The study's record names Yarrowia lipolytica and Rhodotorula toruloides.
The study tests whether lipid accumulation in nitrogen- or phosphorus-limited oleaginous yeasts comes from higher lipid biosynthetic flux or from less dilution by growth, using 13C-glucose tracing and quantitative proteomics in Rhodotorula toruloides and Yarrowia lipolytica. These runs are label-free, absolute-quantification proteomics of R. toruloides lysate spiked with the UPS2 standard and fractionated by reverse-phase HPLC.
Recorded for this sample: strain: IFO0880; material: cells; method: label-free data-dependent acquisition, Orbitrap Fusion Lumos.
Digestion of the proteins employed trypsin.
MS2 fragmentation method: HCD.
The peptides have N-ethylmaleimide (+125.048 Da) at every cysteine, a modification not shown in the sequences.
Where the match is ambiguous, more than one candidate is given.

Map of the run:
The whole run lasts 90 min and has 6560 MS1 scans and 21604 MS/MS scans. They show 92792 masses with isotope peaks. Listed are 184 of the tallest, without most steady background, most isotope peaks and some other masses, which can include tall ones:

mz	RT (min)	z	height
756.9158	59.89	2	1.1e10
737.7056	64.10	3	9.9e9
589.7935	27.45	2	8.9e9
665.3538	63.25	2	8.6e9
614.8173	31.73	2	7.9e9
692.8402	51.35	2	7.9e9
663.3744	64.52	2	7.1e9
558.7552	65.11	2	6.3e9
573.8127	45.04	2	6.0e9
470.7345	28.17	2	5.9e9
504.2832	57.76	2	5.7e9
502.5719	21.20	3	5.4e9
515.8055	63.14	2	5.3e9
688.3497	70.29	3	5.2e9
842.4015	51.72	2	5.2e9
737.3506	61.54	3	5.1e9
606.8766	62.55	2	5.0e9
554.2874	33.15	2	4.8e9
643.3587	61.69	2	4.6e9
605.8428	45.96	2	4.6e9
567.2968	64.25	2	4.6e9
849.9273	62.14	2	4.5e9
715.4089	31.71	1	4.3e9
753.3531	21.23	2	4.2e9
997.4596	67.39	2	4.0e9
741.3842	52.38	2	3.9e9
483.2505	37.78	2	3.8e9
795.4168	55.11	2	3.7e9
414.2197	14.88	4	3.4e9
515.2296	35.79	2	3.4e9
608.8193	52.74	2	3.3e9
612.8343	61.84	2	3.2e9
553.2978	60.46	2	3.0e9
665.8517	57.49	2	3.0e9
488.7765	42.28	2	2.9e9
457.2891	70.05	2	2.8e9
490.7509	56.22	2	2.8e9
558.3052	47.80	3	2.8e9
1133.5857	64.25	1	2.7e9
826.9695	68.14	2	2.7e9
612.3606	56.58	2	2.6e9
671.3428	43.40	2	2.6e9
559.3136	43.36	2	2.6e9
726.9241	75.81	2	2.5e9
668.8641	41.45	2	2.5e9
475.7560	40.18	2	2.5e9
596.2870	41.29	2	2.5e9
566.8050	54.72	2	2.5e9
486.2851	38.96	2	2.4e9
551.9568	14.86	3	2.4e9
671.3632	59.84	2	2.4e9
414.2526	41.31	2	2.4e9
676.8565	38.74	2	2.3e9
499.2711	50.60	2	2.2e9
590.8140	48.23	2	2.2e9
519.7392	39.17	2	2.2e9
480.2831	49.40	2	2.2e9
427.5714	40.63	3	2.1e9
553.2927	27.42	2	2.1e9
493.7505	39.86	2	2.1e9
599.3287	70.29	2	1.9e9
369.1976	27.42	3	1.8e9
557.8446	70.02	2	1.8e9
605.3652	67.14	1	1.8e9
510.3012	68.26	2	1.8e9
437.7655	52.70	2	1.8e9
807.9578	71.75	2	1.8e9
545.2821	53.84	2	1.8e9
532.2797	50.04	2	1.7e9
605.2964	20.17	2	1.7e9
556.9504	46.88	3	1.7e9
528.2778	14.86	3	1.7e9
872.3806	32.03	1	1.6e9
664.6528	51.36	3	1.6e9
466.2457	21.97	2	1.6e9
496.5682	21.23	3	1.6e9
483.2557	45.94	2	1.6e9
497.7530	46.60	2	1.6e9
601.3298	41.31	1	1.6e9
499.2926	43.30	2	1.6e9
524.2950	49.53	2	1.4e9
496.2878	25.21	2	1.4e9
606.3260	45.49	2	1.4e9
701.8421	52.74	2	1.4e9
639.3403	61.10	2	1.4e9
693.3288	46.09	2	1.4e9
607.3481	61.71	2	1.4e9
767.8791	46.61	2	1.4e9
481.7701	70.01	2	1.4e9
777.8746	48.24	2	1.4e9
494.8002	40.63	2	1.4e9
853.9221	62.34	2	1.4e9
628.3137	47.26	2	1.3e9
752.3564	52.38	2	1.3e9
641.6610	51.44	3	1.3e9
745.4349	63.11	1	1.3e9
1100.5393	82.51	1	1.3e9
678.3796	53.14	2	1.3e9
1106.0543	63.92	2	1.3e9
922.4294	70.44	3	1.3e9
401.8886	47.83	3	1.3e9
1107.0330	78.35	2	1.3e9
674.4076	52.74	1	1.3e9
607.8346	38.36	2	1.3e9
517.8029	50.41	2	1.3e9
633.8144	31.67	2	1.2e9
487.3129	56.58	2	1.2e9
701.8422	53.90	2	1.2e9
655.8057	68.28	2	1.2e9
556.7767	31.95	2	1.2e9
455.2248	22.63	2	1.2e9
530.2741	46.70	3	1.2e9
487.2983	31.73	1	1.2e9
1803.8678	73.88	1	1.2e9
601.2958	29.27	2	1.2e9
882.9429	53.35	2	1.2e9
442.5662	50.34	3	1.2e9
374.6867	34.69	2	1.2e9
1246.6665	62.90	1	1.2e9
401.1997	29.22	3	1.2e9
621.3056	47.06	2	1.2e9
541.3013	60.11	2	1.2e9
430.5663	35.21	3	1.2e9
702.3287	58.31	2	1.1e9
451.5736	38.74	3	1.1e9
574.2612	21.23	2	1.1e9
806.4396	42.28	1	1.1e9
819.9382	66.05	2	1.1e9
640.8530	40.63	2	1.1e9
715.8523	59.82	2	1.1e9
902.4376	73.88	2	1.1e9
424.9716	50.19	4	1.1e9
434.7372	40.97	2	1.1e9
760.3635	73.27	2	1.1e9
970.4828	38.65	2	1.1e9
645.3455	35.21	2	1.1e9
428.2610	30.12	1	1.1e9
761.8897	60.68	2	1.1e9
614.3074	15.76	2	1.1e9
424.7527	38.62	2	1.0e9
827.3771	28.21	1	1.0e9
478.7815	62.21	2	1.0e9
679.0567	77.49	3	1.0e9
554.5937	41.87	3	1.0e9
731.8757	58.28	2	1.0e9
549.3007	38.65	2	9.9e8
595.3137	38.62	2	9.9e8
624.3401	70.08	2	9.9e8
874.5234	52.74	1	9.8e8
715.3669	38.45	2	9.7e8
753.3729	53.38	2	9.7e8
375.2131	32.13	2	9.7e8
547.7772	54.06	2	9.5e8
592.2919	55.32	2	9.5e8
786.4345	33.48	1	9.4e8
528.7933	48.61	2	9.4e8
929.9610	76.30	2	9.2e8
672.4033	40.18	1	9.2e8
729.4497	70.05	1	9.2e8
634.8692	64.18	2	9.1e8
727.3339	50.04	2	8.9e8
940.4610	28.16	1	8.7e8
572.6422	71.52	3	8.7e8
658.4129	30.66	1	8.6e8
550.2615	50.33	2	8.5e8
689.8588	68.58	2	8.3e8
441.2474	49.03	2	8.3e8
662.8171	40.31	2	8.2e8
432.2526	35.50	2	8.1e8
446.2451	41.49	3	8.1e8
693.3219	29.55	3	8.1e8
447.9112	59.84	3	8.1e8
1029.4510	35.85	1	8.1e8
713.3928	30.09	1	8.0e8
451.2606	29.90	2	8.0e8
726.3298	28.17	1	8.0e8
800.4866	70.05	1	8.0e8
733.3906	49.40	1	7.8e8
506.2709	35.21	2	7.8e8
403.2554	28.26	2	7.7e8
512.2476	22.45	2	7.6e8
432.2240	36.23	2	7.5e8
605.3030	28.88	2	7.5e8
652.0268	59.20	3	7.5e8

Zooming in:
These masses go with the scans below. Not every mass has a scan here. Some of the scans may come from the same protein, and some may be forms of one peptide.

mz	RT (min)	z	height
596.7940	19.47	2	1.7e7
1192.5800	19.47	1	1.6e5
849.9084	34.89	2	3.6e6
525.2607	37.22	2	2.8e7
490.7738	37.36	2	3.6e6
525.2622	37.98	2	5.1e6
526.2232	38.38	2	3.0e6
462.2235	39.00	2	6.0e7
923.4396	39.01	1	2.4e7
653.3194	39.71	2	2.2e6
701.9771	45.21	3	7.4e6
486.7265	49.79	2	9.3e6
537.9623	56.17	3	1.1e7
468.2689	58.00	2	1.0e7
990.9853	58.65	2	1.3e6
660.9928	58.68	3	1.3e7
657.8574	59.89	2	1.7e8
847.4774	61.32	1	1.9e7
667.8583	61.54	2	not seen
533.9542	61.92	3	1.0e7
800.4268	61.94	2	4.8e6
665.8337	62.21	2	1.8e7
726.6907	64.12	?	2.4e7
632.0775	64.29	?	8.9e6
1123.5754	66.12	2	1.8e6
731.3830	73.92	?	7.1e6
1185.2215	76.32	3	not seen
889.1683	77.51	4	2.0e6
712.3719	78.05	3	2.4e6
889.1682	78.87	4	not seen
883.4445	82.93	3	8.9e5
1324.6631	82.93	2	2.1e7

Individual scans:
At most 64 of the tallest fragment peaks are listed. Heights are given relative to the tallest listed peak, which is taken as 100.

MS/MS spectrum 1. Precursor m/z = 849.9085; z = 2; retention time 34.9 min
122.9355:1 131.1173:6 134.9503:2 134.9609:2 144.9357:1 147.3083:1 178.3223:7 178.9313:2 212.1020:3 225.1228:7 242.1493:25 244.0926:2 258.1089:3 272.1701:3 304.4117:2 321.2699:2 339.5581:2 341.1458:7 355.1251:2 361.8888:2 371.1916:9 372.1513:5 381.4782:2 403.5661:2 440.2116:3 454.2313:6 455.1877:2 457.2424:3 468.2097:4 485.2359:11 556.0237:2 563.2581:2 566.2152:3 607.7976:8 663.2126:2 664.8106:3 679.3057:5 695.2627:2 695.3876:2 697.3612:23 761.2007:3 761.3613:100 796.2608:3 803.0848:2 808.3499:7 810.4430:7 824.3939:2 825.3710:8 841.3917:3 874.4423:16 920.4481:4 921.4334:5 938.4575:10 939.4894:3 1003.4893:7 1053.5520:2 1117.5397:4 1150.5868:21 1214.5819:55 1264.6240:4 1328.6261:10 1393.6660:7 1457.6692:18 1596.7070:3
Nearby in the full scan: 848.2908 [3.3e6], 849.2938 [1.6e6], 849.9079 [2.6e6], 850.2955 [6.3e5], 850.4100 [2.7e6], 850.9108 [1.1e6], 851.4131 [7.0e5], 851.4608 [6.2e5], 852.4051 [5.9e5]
Candidates, best first:
* IQENPNEIPTGSM(+15.99)PR (confidence 99%)
Ions assigned: 272.1701 y2, 563.2581 y5, 761.3613 y7, 874.4423 y8, 1003.4893 y9, 1117.5397 y10, 1214.5819 y11, 607.7976 y11++, 1328.6261 y12, 664.8106 y12++, 1457.6692 y13, 242.1493 b2, 371.1916 b3, 485.2359 b4, 825.3710 b7, 938.4575 b8, 697.3612 y7-CH4SO, 810.4430 y8-CH4SO, 939.4894 y9-CH4SO, 1150.5868 y11-CH4SO, 1264.6240 y12-CH4SO, 1393.6660 y13-CH4SO, 225.1228 b2-NH3, 468.2097 b4-NH3, 679.3057 b6-NH3, 808.3499 b7-NH3, 920.4481 b8-H2O, 921.4334 b8-NH3, 457.2424 a4, 841.3917 parent-NH3++, 212.1020 internal NP, 244.0926 internal EN, 258.1089 internal QE, 341.1458 internal ENP, 372.1513 internal QEN, 454.2313 internal PNEI, 455.1877 internal ENPN

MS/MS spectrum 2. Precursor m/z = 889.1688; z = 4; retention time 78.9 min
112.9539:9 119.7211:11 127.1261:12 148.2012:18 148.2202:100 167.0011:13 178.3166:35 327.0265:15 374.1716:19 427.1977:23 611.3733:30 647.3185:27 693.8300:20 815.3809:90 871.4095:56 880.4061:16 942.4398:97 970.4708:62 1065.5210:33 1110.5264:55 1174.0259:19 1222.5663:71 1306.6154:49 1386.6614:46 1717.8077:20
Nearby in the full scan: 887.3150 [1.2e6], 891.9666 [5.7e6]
Candidates, best first:
* RQDAQQSGAPAPFEMPEDVLPSHPLDEVSYDK (confidence 60%)
* none of these (confidence 40%)
Ions assigned: 1065.5210 y9, 1386.6614 y12, 693.8300 y12++, 970.4708 y17++, 647.3185 y17+++, 1174.0259 y20++, 1222.5663 y21++, 815.3809 y21+++, 1306.6154 y23++, 871.4095 b8, 942.4398 b9, 1110.5264 b11, 427.1977 b8-H2O++, 374.1716 internal PFE

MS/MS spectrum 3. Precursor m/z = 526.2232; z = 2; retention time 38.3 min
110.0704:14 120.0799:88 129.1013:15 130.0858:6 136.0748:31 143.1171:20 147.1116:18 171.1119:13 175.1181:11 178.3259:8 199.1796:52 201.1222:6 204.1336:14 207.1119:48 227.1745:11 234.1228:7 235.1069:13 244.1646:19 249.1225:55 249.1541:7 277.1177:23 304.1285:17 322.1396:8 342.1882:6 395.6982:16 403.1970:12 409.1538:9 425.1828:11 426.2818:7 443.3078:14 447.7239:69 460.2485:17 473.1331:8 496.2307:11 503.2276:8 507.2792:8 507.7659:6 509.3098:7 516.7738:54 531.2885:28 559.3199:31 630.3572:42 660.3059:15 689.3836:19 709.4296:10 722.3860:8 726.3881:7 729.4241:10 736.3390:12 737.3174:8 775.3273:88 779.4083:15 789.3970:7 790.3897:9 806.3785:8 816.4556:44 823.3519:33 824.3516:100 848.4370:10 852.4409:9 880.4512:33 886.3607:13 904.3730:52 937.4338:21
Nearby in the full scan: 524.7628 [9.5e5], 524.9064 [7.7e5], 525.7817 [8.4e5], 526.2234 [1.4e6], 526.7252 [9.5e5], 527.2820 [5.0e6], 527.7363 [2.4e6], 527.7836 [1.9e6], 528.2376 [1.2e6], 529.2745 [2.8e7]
Candidates, best first:
* FEDCEVGK (confidence 85%)
* none of these (confidence 15%)
Ions assigned: 147.1116 y1, 204.1336 y2, 660.3059 y5, 775.3273 y6, 904.3730 y7, 277.1177 b2, 129.1013 y1-H2O, 130.0858 y1-NH3, 322.1396 y5-NH3++, 886.3607 y7-H2O, 249.1225 a2, 473.1331 internal EDC, 120.0799 imm F

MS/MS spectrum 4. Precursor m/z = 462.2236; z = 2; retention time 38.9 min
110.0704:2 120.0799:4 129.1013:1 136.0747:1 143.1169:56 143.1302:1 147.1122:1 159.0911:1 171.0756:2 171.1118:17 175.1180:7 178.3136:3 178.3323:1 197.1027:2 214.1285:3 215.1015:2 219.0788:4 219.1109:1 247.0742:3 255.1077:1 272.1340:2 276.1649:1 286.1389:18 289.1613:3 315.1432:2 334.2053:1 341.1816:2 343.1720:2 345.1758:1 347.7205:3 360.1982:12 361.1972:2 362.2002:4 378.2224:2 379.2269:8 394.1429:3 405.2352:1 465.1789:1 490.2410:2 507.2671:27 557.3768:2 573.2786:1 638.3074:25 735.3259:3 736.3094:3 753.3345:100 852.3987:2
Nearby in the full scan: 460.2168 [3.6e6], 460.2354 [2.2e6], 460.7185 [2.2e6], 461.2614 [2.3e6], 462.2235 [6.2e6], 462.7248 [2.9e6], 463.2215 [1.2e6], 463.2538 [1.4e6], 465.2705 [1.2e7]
Candidates, best first:
* AVDMFANR (confidence 99%)
Ions assigned: 175.1180 y1, 289.1613 y2, 360.1982 y3, 507.2671 y4, 638.3074 y5, 753.3345 y6, 852.3987 y7, 171.1118 b2, 286.1389 b3, 272.1340 y2-NH3, 343.1720 y3-NH3, 490.2410 y4-NH3, 735.3259 y6-H2O, 736.3094 y6-NH3, 143.1169 a2, 215.1015 internal VD, 219.0788 internal DM-CO, 219.1109 internal FA, 247.0742 internal DM, 394.1429 internal DMF, 465.1789 internal DMFA, 120.0799 imm F

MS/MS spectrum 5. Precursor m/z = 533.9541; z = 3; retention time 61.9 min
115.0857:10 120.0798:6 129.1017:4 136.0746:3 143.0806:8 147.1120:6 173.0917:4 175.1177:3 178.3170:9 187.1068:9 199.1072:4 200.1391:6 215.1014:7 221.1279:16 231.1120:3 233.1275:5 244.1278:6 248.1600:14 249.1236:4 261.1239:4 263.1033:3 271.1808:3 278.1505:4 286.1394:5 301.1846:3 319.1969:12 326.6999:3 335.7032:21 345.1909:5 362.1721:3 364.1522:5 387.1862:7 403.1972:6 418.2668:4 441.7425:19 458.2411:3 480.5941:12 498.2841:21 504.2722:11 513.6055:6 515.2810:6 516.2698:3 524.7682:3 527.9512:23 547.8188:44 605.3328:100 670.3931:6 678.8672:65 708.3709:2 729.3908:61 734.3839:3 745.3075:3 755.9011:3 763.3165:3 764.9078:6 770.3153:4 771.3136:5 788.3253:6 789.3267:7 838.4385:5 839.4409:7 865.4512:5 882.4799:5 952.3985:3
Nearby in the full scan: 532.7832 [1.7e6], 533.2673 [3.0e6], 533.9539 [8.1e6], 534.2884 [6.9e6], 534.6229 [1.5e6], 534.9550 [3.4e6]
Candidates, best first:
* AATFDVLPDEPLRR (confidence 99%)
Ions assigned: 175.1177 y1, 271.1808 y4++, 670.3931 y5, 335.7032 y5++, 882.4799 y7, 441.7425 y7++, 498.2841 y8++, 547.8188 y9++, 605.3328 y10++, 678.8672 y11++, 729.3908 y12++, 764.9078 y13++, 143.0806 b2, 244.1278 b3, 326.6999 y5-H2O++, 865.4512 y7-NH3, 755.9011 y13-H2O++, 115.0857 a2, 527.9512 parent-H2O+++, 173.0917 internal AT, 187.1068 internal DV-CO, 215.1014 internal DV, 221.1279 internal TF-CO, 231.1120 internal TF-H2O, 249.1236 internal TF, 263.1033 internal FD, 362.1721 internal FDV, 364.1522 internal TFD, 708.3709 internal PDEPLR, 120.0798 imm F

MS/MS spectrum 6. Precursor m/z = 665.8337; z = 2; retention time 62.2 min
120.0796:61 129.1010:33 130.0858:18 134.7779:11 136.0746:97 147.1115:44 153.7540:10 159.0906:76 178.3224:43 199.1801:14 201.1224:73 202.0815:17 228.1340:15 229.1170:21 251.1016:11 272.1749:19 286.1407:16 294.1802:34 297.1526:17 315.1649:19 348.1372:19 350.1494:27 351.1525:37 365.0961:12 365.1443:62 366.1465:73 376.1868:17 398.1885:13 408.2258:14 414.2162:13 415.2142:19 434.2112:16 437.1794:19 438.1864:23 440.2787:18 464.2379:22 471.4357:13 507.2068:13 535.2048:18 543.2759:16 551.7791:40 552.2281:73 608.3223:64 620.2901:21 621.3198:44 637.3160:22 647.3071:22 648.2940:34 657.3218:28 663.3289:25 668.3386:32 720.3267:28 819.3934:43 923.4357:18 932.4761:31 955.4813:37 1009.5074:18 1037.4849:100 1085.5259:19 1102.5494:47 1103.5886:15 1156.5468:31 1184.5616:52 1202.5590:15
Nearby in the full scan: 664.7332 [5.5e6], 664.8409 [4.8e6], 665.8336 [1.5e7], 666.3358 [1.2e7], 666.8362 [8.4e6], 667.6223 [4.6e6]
Candidates, best first:
* DLFMRPYNFK (confidence 99%)
Ions assigned: 147.1115 y1, 294.1802 y2, 408.2258 y3, 668.3386 y5, 955.4813 y7, 1102.5494 y8, 551.7791 y8++, 608.3223 y9++, 229.1170 b2, 376.1868 b3, 663.3289 b5, 923.4357 b7, 1037.4849 b8, 1184.5616 b9, 129.1010 y1-H2O, 130.0858 y1-NH3, 1085.5259 y8-NH3, 201.1224 a2, 657.3218 parent-NH3++, 120.0796 imm F, 136.0746 imm Y

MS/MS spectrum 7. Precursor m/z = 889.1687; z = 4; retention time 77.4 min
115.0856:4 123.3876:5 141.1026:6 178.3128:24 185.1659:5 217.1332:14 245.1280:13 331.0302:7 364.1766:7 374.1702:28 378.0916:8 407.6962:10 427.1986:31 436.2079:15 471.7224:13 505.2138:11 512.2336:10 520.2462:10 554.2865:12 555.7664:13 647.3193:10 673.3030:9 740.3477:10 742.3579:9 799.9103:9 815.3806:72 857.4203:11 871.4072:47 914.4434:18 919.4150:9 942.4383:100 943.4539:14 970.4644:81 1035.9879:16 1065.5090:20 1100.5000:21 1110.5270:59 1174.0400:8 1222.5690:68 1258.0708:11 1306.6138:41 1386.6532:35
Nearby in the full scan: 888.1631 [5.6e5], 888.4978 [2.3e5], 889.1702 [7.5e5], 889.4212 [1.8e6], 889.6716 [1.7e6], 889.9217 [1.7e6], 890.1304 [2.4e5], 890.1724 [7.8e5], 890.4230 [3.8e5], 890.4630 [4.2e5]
Candidates, best first:
* RQDAQQSGAPAPFEMPEDVLPSHPLDEVSYDK (confidence 99%)
Ions assigned: 512.2336 y4, 740.3477 y6, 1065.5090 y9, 1386.6532 y12, 799.9103 y14++, 857.4203 y15++, 970.4644 y17++, 647.3193 y17+++, 1035.9879 y18++, 1100.5000 y19++, 1174.0400 y20++, 1222.5690 y21++, 815.3806 y21+++, 1258.0708 y22++, 1306.6138 y23++, 364.1766 b6++, 407.6962 b7++, 871.4072 b8, 436.2079 b8++, 942.4383 b9, 471.7224 b9++, 520.2462 b10++, 1110.5270 b11, 555.7664 b11++, 742.3579 b14++, 427.1986 b8-H2O++, 914.4434 a9, 217.1332 internal PF-CO, 245.1280 internal PF, 374.1702 internal PFE, 505.2138 internal PFEM, 673.3030 internal PAPFEM

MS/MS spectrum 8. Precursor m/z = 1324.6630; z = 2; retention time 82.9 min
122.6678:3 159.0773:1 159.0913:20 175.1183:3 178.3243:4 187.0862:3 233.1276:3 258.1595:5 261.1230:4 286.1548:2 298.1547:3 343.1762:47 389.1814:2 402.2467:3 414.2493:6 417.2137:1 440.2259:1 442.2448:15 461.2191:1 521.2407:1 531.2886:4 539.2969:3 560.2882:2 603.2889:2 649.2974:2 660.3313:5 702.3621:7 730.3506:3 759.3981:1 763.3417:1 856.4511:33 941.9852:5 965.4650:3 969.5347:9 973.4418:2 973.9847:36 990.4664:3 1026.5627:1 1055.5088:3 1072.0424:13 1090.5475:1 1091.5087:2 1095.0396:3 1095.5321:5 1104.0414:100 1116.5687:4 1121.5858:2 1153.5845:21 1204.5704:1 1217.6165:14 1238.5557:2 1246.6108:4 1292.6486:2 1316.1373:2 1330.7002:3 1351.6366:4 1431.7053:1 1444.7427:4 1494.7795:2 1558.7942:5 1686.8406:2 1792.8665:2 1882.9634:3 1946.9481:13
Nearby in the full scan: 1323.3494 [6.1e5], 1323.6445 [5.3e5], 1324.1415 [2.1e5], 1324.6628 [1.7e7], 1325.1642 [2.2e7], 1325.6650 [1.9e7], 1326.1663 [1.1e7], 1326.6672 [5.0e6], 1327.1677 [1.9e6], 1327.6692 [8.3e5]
Candidates, best first:
* GVWVPYPYQNNITM(+15.99)LPVEEQVR (confidence 99%)
Ions assigned: 175.1183 y1, 402.2467 y3, 531.2886 y4, 660.3313 y5, 759.3981 y6, 856.4511 y7, 969.5347 y8, 1116.5687 y9, 1217.6165 y10, 1330.7002 y11, 1444.7427 y12, 1558.7942 y13, 1686.8406 y14, 1946.9481 y16, 973.9847 y16++, 1055.5088 y17++, 1104.0414 y18++, 1153.5845 y19++, 1246.6108 y20++, 343.1762 b3, 442.2448 b4, 539.2969 b5, 702.3621 b6, 1204.5704 b10, 1431.7053 b12, 1792.8665 b15, 1494.7795 y13-CH4SO, 1882.9634 y16-CH4SO, 941.9852 y16-CH4SO++, 965.4650 y16-NH3++, 1072.0424 y18-CH4SO++, 1095.0396 y18-H2O++, 1095.5321 y18-NH3++, 414.2493 a4, 1316.1373 parent-NH3++, 233.1276 internal PY-CO, 258.1595 internal VW-CO, 261.1230 internal PY, 286.1548 internal VW, 389.1814 internal PYQ, 521.2407 internal PYPY, 649.2974 internal PYPYQ, 730.3506 internal PYQNNI, 763.3417 internal PYPYQN, 159.0913 imm W

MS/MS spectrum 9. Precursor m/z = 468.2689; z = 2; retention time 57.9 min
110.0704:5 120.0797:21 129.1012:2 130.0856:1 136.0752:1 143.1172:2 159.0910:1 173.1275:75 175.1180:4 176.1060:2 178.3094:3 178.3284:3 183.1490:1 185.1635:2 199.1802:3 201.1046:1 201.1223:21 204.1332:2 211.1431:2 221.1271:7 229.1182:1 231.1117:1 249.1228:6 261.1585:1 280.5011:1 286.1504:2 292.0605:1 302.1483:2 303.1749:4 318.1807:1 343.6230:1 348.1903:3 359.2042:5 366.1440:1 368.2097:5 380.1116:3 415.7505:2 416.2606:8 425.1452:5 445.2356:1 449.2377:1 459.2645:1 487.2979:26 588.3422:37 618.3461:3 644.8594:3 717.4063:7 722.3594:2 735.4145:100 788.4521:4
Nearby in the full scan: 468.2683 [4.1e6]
Candidates, best first:
* SIFTALQR (confidence 99%)
Ions assigned: 175.1180 y1, 303.1749 y2, 416.2606 y3, 487.2979 y4, 588.3422 y5, 735.4145 y6, 368.2097 y6++, 201.1223 b2, 348.1903 b3, 449.2377 b4, 286.1504 y2-NH3, 717.4063 y6-H2O, 359.2042 y6-H2O++, 415.7505 y7-H2O++, 173.1275 a2, 459.2645 parent-H2O++, 221.1271 internal FT-CO, 231.1117 internal FT-H2O, 249.1228 internal FT, 261.1585 internal IF, 120.0797 imm F

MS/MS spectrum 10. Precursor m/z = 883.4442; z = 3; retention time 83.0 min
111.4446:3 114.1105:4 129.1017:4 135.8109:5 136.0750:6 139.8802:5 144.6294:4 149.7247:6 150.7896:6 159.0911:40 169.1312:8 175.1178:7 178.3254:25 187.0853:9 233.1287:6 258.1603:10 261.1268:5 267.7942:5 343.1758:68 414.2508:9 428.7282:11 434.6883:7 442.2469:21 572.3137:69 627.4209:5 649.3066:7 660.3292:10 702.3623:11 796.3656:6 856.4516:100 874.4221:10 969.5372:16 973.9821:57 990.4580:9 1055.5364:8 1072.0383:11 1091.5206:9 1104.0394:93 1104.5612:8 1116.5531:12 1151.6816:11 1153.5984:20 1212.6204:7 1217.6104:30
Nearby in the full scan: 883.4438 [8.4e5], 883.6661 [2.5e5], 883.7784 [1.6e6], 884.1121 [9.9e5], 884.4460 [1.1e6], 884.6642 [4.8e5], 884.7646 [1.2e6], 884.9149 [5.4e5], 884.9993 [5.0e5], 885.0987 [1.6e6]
The same neutral mass as scan 8, in a different charge state and at about the same time. Shared peaks include scan 8's y5, y7, y8, y9, y10, y16++, y18++ and y19++.
Candidates, best first:
* GVWVPYPYQNNITM(+15.99)LPVEEQVR (confidence 90%)
Ions assigned: 175.1178 y1, 660.3292 y5, 856.4516 y7, 428.7282 y7++, 969.5372 y8, 1116.5531 y9, 1217.6104 y10, 973.9821 y16++, 1055.5364 y17++, 1104.0394 y18++, 1153.5984 y19++, 343.1758 b3, 442.2469 b4, 702.3623 b6, 1072.0383 y18-CH4SO++, 129.1017 a2, 414.2508 a4, 261.1268 internal M(+15.99)L, 136.0750 imm Y, 159.0911 imm W

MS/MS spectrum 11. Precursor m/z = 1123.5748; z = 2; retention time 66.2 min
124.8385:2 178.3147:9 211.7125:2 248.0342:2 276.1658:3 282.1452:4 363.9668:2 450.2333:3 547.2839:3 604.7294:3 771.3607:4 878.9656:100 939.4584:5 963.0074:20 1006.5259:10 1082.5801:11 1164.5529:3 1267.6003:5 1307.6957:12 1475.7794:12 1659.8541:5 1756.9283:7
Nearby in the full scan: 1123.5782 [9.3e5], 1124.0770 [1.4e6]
Candidates, best first:
* AYSPAPPSPAPQPPLLDAAETR (confidence 90%)
Ions assigned: 276.1658 y2, 547.2839 y5, 1082.5801 y10, 1307.6957 y12, 1475.7794 y14, 1659.8541 y16, 1756.9283 y17, 878.9656 y17++, 963.0074 y19++, 1006.5259 y20++, 771.3607 b8, 939.4584 b10, 1164.5529 b12, 282.1452 internal PPS, 450.2333 internal PAPPS

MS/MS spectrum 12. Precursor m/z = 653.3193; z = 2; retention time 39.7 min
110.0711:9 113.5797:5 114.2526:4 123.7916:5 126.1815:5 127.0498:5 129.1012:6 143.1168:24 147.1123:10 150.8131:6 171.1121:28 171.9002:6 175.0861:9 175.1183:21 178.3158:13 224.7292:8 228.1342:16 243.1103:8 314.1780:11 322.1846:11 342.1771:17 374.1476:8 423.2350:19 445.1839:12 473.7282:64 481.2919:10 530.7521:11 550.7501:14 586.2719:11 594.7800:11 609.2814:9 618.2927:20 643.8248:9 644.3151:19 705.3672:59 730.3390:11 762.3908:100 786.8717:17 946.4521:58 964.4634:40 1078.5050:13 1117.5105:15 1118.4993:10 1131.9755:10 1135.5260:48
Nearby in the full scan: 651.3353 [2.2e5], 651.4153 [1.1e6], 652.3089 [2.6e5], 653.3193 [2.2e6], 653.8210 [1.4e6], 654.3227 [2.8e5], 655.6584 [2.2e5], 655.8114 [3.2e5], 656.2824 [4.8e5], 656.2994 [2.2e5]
Candidates, best first:
* VAGNW(+15.99)GPNATFR (confidence 90%)
Ions assigned: 175.1183 y1, 322.1846 y2, 423.2350 y3, 705.3672 y6, 762.3908 y7, 964.4634 y8, 1078.5050 y9, 1135.5260 y10, 171.1121 b2, 228.1342 b3, 342.1771 b4, 946.4521 y8-H2O, 473.7282 y8-H2O++, 530.7521 y9-H2O++, 1117.5105 y10-H2O, 1118.4993 y10-NH3, 594.7800 y11-H2O++, 143.1168 a2, 644.3151 parent-H2O++, 243.1103 internal AGN, 374.1476 internal GNW(+15.99), 445.1839 internal AGNW(+15.99)

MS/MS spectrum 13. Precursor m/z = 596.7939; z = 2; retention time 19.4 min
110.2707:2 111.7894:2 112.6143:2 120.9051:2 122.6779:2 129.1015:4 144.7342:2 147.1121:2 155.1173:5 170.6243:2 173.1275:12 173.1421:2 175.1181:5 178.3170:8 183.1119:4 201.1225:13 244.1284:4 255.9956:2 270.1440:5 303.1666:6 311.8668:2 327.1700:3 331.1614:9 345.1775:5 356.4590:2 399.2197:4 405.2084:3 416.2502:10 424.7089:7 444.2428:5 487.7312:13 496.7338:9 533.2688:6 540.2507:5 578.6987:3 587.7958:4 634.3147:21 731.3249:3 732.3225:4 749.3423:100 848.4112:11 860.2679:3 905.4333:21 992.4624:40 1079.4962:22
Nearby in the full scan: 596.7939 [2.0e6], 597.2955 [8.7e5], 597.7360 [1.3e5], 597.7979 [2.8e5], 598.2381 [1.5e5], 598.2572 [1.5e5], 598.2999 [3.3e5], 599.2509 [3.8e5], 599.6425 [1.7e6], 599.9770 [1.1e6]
Candidates, best first:
* LSSGVDTQTER (confidence 99%)
Ions assigned: 175.1181 y1, 405.2084 y3, 533.2688 y4, 634.3147 y5, 749.3423 y6, 848.4112 y7, 424.7089 y7++, 905.4333 y8, 992.4624 y9, 496.7338 y9++, 1079.4962 y10, 540.2507 y10++, 201.1225 b2, 345.1775 b4, 444.2428 b5, 731.3249 y6-H2O, 732.3225 y6-NH3, 487.7312 y9-H2O++, 183.1119 b2-H2O, 270.1440 b3-H2O, 327.1700 b4-H2O, 173.1275 a2, 416.2502 a5, 244.1284 internal SGV, 331.1614 internal TQT

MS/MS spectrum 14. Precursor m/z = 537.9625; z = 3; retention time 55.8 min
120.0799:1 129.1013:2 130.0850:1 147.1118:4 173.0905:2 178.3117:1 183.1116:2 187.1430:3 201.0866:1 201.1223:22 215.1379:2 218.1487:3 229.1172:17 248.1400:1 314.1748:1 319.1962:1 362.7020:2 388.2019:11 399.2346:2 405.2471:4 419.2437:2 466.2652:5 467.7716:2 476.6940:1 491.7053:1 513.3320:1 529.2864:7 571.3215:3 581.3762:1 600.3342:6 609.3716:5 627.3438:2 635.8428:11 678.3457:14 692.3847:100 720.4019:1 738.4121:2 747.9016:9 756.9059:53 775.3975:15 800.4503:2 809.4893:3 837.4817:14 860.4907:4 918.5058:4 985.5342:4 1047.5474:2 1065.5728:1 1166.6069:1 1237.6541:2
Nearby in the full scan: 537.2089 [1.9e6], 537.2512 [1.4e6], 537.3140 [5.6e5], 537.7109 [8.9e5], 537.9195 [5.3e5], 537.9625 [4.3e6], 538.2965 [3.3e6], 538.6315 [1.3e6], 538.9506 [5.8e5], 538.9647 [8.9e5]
Candidates, best first:
* VELERPLPPDFTAK (confidence 99%)
Ions assigned: 147.1118 y1, 218.1487 y2, 319.1962 y3, 466.2652 y4, 678.3457 y6, 775.3975 y7, 388.2019 y7++, 985.5342 y9, 571.3215 y10++, 635.8428 y11++, 692.3847 y12++, 756.9059 y13++, 229.1172 b2, 627.3438 b5, 314.1748 b5++, 362.7020 b6++, 837.4817 b7, 419.2437 b7++, 467.7716 b8++, 129.1013 y1-H2O, 130.0850 y1-NH3, 747.9016 y13-H2O++, 201.1223 a2, 809.4893 a7, 173.0905 internal TA, 399.2346 internal LER, 405.2471 internal PLPP, 120.0799 imm F

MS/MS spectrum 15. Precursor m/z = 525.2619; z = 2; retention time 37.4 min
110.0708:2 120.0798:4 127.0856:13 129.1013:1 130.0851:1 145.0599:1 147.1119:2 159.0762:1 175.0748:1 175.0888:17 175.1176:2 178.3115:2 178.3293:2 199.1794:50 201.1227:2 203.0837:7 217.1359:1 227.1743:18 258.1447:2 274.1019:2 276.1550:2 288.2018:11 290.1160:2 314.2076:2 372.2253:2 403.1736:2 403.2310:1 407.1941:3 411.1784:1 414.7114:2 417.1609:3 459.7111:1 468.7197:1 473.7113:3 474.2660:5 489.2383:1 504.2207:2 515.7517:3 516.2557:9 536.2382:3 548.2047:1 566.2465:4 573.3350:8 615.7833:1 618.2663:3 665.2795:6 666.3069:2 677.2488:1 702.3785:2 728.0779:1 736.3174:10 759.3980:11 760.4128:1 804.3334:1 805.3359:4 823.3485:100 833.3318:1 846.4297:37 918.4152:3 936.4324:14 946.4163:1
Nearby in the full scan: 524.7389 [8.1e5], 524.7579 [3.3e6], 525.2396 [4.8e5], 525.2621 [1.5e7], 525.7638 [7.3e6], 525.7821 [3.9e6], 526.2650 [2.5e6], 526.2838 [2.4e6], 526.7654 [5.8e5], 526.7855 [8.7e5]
Candidates, best first:
* LLSAEEMEK (confidence 99%)
Ions assigned: 147.1119 y1, 276.1550 y2, 407.1941 y3, 536.2382 y4, 665.2795 y5, 736.3174 y6, 823.3485 y7, 936.4324 y8, 468.7197 y8++, 227.1743 b2, 314.2076 b3, 129.1013 y1-H2O, 130.0851 y1-NH3, 258.1447 y2-H2O, 805.3359 y7-H2O, 403.1736 y7-H2O++, 918.4152 y8-H2O, 459.7111 y8-H2O++, 199.1794 a2, 516.2557 parent-H2O++, 159.0762 internal SA, 201.1227 internal LS, 417.1609 internal SAEE
Looks chimeric with: AMSGEVADLR (2+, m/z 524.76): 175.1176 y1, 203.0837 b2, 288.2018 y2, 290.1160 b3, 403.2310 y3, 474.2660 y4, 573.3350 y5, 702.3785 y6, 759.3980 y7, 846.4297 y8

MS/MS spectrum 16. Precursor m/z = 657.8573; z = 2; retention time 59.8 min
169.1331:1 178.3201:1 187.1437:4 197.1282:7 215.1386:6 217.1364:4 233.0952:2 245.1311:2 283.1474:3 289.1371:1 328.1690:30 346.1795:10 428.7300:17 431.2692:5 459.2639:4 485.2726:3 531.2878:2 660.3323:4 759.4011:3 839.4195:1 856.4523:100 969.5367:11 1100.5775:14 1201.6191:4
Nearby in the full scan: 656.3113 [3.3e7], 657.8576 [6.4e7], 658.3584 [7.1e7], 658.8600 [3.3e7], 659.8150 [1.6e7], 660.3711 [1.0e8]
Relative to scan 10, this peptide measures about 1333.61 Da lighter. Shared peaks include that scan's y5, y7, y7++ and y8.
Candidates, best first:
* ITMLPVEEQVR (confidence 99%)
Ions assigned: 531.2878 y4, 660.3323 y5, 759.4011 y6, 856.4523 y7, 428.7300 y7++, 969.5367 y8, 485.2726 y8++, 1100.5775 y9, 1201.6191 y10, 215.1386 b2, 346.1795 b3, 459.2639 b4, 839.4195 y7-NH3, 197.1282 b2-H2O, 328.1690 b3-H2O, 187.1437 a2, 431.2692 a4, 217.1364 internal ML-CO, 233.0952 internal TM, 245.1311 internal ML

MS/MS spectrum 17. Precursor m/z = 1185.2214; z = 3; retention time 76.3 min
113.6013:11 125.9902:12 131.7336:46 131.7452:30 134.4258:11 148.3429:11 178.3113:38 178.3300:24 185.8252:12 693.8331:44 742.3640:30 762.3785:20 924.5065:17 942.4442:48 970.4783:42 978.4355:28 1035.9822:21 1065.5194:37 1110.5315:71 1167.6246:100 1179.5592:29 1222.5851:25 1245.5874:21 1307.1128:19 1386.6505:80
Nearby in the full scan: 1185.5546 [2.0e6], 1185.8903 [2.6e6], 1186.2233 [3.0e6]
Same neutral mass as scan 7, at another charge. Recurring here: that scan's b9, b11, b14++, y9, y12, y17++, y18++ and y21++.
Candidates, best first:
* RQDAQQSGAPAPFEMPEDVLPSHPLDEVSYDK (confidence 60%)
* none of these (confidence 40%)
Ions assigned: 1065.5194 y9, 1386.6505 y12, 693.8331 y12++, 970.4783 y17++, 1035.9822 y18++, 1222.5851 y21++, 942.4442 b9, 1110.5315 b11, 742.3640 b14++, 978.4355 b18++, 1179.5592 parent-NH3+++

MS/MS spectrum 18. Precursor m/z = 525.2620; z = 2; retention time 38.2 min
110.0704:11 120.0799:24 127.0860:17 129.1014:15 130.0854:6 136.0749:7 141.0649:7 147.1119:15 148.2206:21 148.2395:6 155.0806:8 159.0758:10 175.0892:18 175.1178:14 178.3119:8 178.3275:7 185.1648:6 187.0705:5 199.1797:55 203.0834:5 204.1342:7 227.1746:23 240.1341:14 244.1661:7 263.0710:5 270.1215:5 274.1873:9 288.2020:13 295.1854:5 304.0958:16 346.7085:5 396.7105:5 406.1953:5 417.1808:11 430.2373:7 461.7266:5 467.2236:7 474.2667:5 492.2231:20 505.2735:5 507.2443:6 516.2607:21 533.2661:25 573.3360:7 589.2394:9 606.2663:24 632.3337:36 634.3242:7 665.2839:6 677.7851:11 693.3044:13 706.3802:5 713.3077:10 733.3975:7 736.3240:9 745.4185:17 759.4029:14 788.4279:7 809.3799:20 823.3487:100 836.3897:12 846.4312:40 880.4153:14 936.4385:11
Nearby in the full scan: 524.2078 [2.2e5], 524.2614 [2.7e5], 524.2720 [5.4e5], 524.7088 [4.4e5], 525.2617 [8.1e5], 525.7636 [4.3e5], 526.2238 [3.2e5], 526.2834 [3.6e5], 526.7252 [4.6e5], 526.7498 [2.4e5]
Same precursor as scan 15. The peaks in common include that scan's b2, y1, y5, y6, y7 and y8.
Candidates, best first:
* LLSAEEMEK (confidence 98%)
Ions assigned: 147.1119 y1, 665.2839 y5, 736.3240 y6, 823.3487 y7, 936.4385 y8, 227.1746 b2, 129.1014 y1-H2O, 130.0854 y1-NH3, 199.1797 a2, 516.2607 parent-H2O++

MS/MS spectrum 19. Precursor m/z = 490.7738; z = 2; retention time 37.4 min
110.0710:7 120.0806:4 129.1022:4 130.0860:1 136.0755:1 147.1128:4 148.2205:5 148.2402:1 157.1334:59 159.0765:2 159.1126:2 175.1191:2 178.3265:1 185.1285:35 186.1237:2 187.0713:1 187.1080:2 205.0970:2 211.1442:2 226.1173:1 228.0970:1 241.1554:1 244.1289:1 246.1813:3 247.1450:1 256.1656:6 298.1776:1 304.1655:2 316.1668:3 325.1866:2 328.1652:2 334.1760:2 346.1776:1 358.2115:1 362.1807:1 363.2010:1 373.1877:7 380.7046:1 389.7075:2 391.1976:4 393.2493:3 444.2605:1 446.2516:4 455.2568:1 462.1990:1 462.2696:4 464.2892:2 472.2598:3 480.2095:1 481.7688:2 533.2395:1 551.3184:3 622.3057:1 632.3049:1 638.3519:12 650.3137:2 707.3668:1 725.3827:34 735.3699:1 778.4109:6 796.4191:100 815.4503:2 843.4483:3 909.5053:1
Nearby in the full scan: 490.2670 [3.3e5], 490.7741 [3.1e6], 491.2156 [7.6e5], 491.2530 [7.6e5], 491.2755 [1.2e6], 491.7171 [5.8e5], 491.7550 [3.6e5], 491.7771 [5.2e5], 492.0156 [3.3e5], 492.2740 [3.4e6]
Candidates, best first:
* ALASSSAFVK (confidence 99%)
Ions assigned: 147.1128 y1, 246.1813 y2, 393.2493 y3, 464.2892 y4, 551.3184 y5, 638.3519 y6, 725.3827 y7, 796.4191 y8, 909.5053 y9, 455.2568 y9++, 185.1285 b2, 256.1656 b3, 735.3699 b8, 129.1022 y1-H2O, 130.0860 y1-NH3, 707.3668 y7-H2O, 778.4109 y8-H2O, 389.7075 y8-H2O++, 446.2516 y9-H2O++, 325.1866 b4-H2O, 157.1334 a2, 481.7688 parent-H2O++, 159.0765 internal AS, 247.1450 internal FV, 120.0806 imm F

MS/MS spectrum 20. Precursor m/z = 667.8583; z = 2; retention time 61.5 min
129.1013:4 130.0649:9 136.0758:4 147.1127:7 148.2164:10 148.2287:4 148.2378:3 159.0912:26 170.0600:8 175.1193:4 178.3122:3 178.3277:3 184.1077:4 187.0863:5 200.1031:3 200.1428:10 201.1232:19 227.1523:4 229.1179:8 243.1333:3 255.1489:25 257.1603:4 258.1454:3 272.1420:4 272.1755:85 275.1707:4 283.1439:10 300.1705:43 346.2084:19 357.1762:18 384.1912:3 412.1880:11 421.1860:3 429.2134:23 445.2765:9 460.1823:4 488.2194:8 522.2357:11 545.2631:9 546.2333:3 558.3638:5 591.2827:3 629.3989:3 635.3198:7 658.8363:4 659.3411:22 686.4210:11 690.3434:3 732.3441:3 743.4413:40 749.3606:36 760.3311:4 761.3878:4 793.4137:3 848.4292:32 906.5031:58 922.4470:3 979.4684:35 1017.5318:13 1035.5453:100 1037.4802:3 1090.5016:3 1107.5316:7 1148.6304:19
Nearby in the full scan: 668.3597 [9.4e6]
Candidates, best first:
* WLEYGGALVAQK (confidence 99%)
Ions assigned: 147.1127 y1, 275.1707 y2, 346.2084 y3, 445.2765 y4, 558.3638 y5, 629.3989 y6, 686.4210 y7, 743.4413 y8, 906.5031 y9, 1035.5453 y10, 1148.6304 y11, 300.1705 b2, 429.2134 b3, 129.1013 y1-H2O, 257.1603 y2-H2O, 258.1454 y2-NH3, 1017.5318 y10-H2O, 272.1755 a2, 659.3411 parent-NH3++, 200.1031 internal AQ, 243.1333 internal LE, 136.0758 imm Y, 159.0912 imm W

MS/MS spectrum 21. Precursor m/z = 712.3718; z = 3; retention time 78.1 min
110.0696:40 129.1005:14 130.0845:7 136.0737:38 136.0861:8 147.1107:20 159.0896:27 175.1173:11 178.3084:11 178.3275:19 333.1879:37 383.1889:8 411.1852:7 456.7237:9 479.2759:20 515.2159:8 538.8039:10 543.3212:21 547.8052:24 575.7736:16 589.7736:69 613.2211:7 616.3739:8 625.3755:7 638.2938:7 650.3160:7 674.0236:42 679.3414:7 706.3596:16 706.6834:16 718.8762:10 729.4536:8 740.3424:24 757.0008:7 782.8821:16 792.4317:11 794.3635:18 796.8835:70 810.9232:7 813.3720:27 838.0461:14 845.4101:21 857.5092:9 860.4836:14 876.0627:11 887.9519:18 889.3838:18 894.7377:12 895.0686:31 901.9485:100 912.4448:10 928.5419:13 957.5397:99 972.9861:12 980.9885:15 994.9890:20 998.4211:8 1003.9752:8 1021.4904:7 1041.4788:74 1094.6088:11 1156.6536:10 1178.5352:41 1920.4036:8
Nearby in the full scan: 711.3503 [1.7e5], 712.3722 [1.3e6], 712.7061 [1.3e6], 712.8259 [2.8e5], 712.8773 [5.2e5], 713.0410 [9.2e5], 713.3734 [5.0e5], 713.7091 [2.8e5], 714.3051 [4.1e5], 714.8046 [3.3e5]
Candidates, best first:
* DRQDAINVEHPFGLPIWK (confidence 99%)
Ions assigned: 147.1107 y1, 333.1879 y2, 543.3212 y4, 860.4836 y7, 957.5397 y8, 479.2759 y8++, 1094.6088 y9, 547.8052 y9++, 718.8762 y12++, 674.0236 y17+++, 515.2159 b4, 813.3720 b7, 912.4448 b8, 456.7237 b8++, 1041.4788 b9, 1178.5352 b10, 589.7736 b10++, 638.2938 b11++, 740.3424 b13++, 796.8835 b14++, 845.4101 b15++, 901.9485 b16++, 994.9890 b17++, 129.1005 y1-H2O, 130.0845 y1-NH3, 706.3596 parent-H2O+++, 706.6834 parent-NH3+++, 110.0696 imm H, 159.0896 imm W

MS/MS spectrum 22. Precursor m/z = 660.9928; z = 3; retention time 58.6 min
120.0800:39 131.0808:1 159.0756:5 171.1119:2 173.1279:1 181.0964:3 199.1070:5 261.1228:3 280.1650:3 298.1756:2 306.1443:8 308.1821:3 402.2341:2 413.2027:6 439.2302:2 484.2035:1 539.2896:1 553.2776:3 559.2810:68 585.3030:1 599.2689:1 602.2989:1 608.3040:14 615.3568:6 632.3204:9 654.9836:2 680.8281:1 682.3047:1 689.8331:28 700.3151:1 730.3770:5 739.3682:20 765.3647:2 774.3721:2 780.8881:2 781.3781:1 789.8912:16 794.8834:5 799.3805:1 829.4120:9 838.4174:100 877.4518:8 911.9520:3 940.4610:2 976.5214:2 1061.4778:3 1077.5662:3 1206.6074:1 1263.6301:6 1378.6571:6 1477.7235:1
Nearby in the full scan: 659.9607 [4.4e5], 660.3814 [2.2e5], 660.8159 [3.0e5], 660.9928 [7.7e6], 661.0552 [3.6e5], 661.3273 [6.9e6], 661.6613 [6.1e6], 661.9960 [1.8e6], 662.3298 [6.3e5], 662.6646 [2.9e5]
Candidates, best first:
* TGFPTVN(+0.98)GETVFDGRPSAK (confidence 99%)
Ions assigned: 402.2341 y4, 615.3568 y6, 308.1821 y6++, 730.3770 y7, 877.4518 y8, 439.2302 y8++, 976.5214 y9, 1077.5662 y10, 539.2896 y10++, 1206.6074 y11, 1263.6301 y12, 632.3204 y12++, 1378.6571 y13, 689.8331 y13++, 1477.7235 y14, 739.3682 y14++, 789.8912 y15++, 838.4174 y16++, 559.2810 y16+++, 911.9520 y17++, 608.3040 y17+++, 940.4610 y18++, 159.0756 b2, 306.1443 b3, 680.8281 y13-H2O++, 780.8881 y15-H2O++, 829.4120 y16-H2O++, 585.3030 b6-H2O, 131.0808 a2, 654.9836 parent-H2O+++, 171.1119 internal PT-CO, 181.0964 internal PT-H2O, 199.1070 internal PT, 280.1650 internal PTV-H2O, 298.1756 internal PTV, 413.2027 internal PTVN(+0.98), 599.2689 internal PTVN(+0.98)GE, 120.0800 imm F

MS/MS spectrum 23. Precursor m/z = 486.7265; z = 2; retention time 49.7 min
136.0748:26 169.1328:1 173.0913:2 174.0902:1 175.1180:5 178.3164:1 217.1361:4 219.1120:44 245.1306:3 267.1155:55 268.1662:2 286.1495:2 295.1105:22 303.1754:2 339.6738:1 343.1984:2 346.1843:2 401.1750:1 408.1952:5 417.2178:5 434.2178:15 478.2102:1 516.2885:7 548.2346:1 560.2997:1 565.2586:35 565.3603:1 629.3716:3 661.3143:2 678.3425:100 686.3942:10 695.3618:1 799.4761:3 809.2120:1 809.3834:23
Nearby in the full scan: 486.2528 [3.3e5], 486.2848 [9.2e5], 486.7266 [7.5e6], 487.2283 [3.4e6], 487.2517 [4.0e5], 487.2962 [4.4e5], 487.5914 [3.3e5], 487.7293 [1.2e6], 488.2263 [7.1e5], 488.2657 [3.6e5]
Candidates, best first:
* YMLMMQR (confidence 99%)
Ions assigned: 175.1180 y1, 303.1754 y2, 434.2178 y3, 565.2586 y4, 678.3425 y5, 339.6738 y5++, 809.3834 y6, 295.1105 b2, 408.1952 b3, 286.1495 y2-NH3, 548.2346 y4-NH3, 661.3143 y5-NH3, 267.1155 a2, 478.2102 parent-NH3++, 217.1361 internal ML-CO, 245.1306 internal ML, 136.0748 imm Y

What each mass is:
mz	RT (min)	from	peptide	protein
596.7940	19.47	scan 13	LSSGVDTQTER	Amine oxidase domain-containing protein (A0A2T0A0I1)
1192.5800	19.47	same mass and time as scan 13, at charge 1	LSSGVDTQTER	Amine oxidase domain-containing protein (A0A2T0A0I1)
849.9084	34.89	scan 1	IQENPNEIPTGSM(+15.99)PR	DNA replication licensing factor MCM6 (A0A2T0A5L5)
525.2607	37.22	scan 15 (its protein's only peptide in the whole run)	LLSAEEMEK	Pre-mRNA-splicing factor ISY1 (A0A061AIR9) (rests on one peptide)
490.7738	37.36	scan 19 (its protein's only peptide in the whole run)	ALASSSAFVK	BY PROTMAP: gi|472582699|gb|EMS20377.1| DNA repair protein rad5 [Rhodosporidium toruloides NP11] gi|647398979|emb|CDR43343.1| RHTO0S08e00232g1_1 [Rhodosporidium toruloides] (A0A0K3CI20) (rests on one peptide)
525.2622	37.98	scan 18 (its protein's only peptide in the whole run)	LLSAEEMEK	Pre-mRNA-splicing factor ISY1 (A0A061AIR9) (rests on one peptide)
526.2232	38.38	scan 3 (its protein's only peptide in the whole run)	FEDCEVGK	Probable methionine--tRNA ligase, mitochondrial (A0A0K3CHM2) (rests on one peptide)
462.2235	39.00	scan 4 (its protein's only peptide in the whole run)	AVDMFANR	Uncharacterized protein (A0A0K3CKD2) (rests on one peptide)
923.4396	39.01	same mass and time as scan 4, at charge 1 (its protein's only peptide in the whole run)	AVDMFANR	Uncharacterized protein (A0A0K3CKD2) (rests on one peptide)
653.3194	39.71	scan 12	VAGNW(+15.99)GPNATFR	Amine oxidase domain-containing protein (A0A2T0A0I1)
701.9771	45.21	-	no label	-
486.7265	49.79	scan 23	YMLMMQR	DNA replication licensing factor MCM6 (A0A2T0A5L5)
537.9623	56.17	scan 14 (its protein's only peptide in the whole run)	VELERPLPPDFTAK	a variant or close relative of vesicle-fusing ATPase (A0A511KFC3) (rests on one peptide)
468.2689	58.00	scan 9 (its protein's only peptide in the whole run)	SIFTALQR	BY PROTMAP: gi|472586985|gb|EMS24484.1| phosphatase activator [Rhodosporidium toruloides NP11] gi|647394830|emb|CDR36064.1| RHTO0S01e13410g1_1 [Rhodosporidium toruloides] (A0A0K3CDQ1) (rests on one peptide)
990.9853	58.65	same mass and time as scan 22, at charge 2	TGFPTVN(+0.98)GETVFDGRPSAK	Cytoplasmic protein (A0A0K3CBQ8)
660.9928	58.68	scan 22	TGFPTVN(+0.98)GETVFDGRPSAK	Cytoplasmic protein (A0A0K3CBQ8)
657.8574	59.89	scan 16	ITMLPVEEQVR	Amine oxidase domain-containing protein (A0A2T0A0I1)
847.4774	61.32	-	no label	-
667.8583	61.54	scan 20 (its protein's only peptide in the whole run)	WLEYGGALVAQK	RHTO0S09e02388g1_1 (A0A061B8U8) (rests on one peptide)
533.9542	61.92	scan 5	AATFDVLPDEPLRR	Uncharacterized protein (A0A0K3CQ95)
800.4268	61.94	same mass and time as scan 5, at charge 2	AATFDVLPDEPLRR	Uncharacterized protein (A0A0K3CQ95)
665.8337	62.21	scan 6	DLFMRPYNFK	Amine oxidase domain-containing protein (A0A2T0A0I1)
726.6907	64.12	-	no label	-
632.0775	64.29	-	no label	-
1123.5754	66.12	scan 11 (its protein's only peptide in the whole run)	AYSPAPPSPAPQPPLLDAAETR	BY PROTMAP: gi|647397902|emb|CDR41309.1| RHTO0S06e00562g1_1 [Rhodosporidium toruloides] (A0A0K3C926) (rests on one peptide)
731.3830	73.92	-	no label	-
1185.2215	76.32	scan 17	RQDAQQSGAPAPFEMPEDVLPSHPLDEVSYDK (uncertain)	Cytoplasmic protein (A0A0K3CBQ8), if the peptide is right
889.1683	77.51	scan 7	RQDAQQSGAPAPFEMPEDVLPSHPLDEVSYDK	Cytoplasmic protein (A0A0K3CBQ8)
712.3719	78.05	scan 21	DRQDAINVEHPFGLPIWK	Uncharacterized protein (A0A0K3CQ95)
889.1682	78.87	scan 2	RQDAQQSGAPAPFEMPEDVLPSHPLDEVSYDK (uncertain)	Cytoplasmic protein (A0A0K3CBQ8), if the peptide is right
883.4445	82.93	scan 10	GVWVPYPYQNNITM(+15.99)LPVEEQVR	Amine oxidase domain-containing protein (A0A2T0A0I1)
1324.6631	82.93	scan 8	GVWVPYPYQNNITM(+15.99)LPVEEQVR	Amine oxidase domain-containing protein (A0A2T0A0I1)

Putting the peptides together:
- Scans 1 and 23: 2 peptides of DNA replication licensing factor MCM6 (AAT19DRAFT_16051, A0A2T0A5L5). These scans cover residues 286-300 and 813-819 of its 917 residues.
- Scans 5 and 21: 2 peptides of Uncharacterized protein (FGENESH: predicted gene_14.268, A0A0K3CQ95). These scans cover residues 1041-1058 and 1211-1224 of its 2058 residues.
- Scans 6, 8, 10, 12, 13 and 16: 5 peptides of Amine oxidase domain-containing protein (AAT19DRAFT_10370, A0A2T0A0I1). These scans cover residues 101-122, 158-167, 202-213 and 357-367 of its 502 residues.
- Scans 7 and 22: 2 peptides of Cytoplasmic protein (FGENESH: predicted gene_5.595, A0A0K3CBQ8). These scans cover residues 138-169 and 527-545 of its 643 residues. Scans 2 and 17 may belong here too.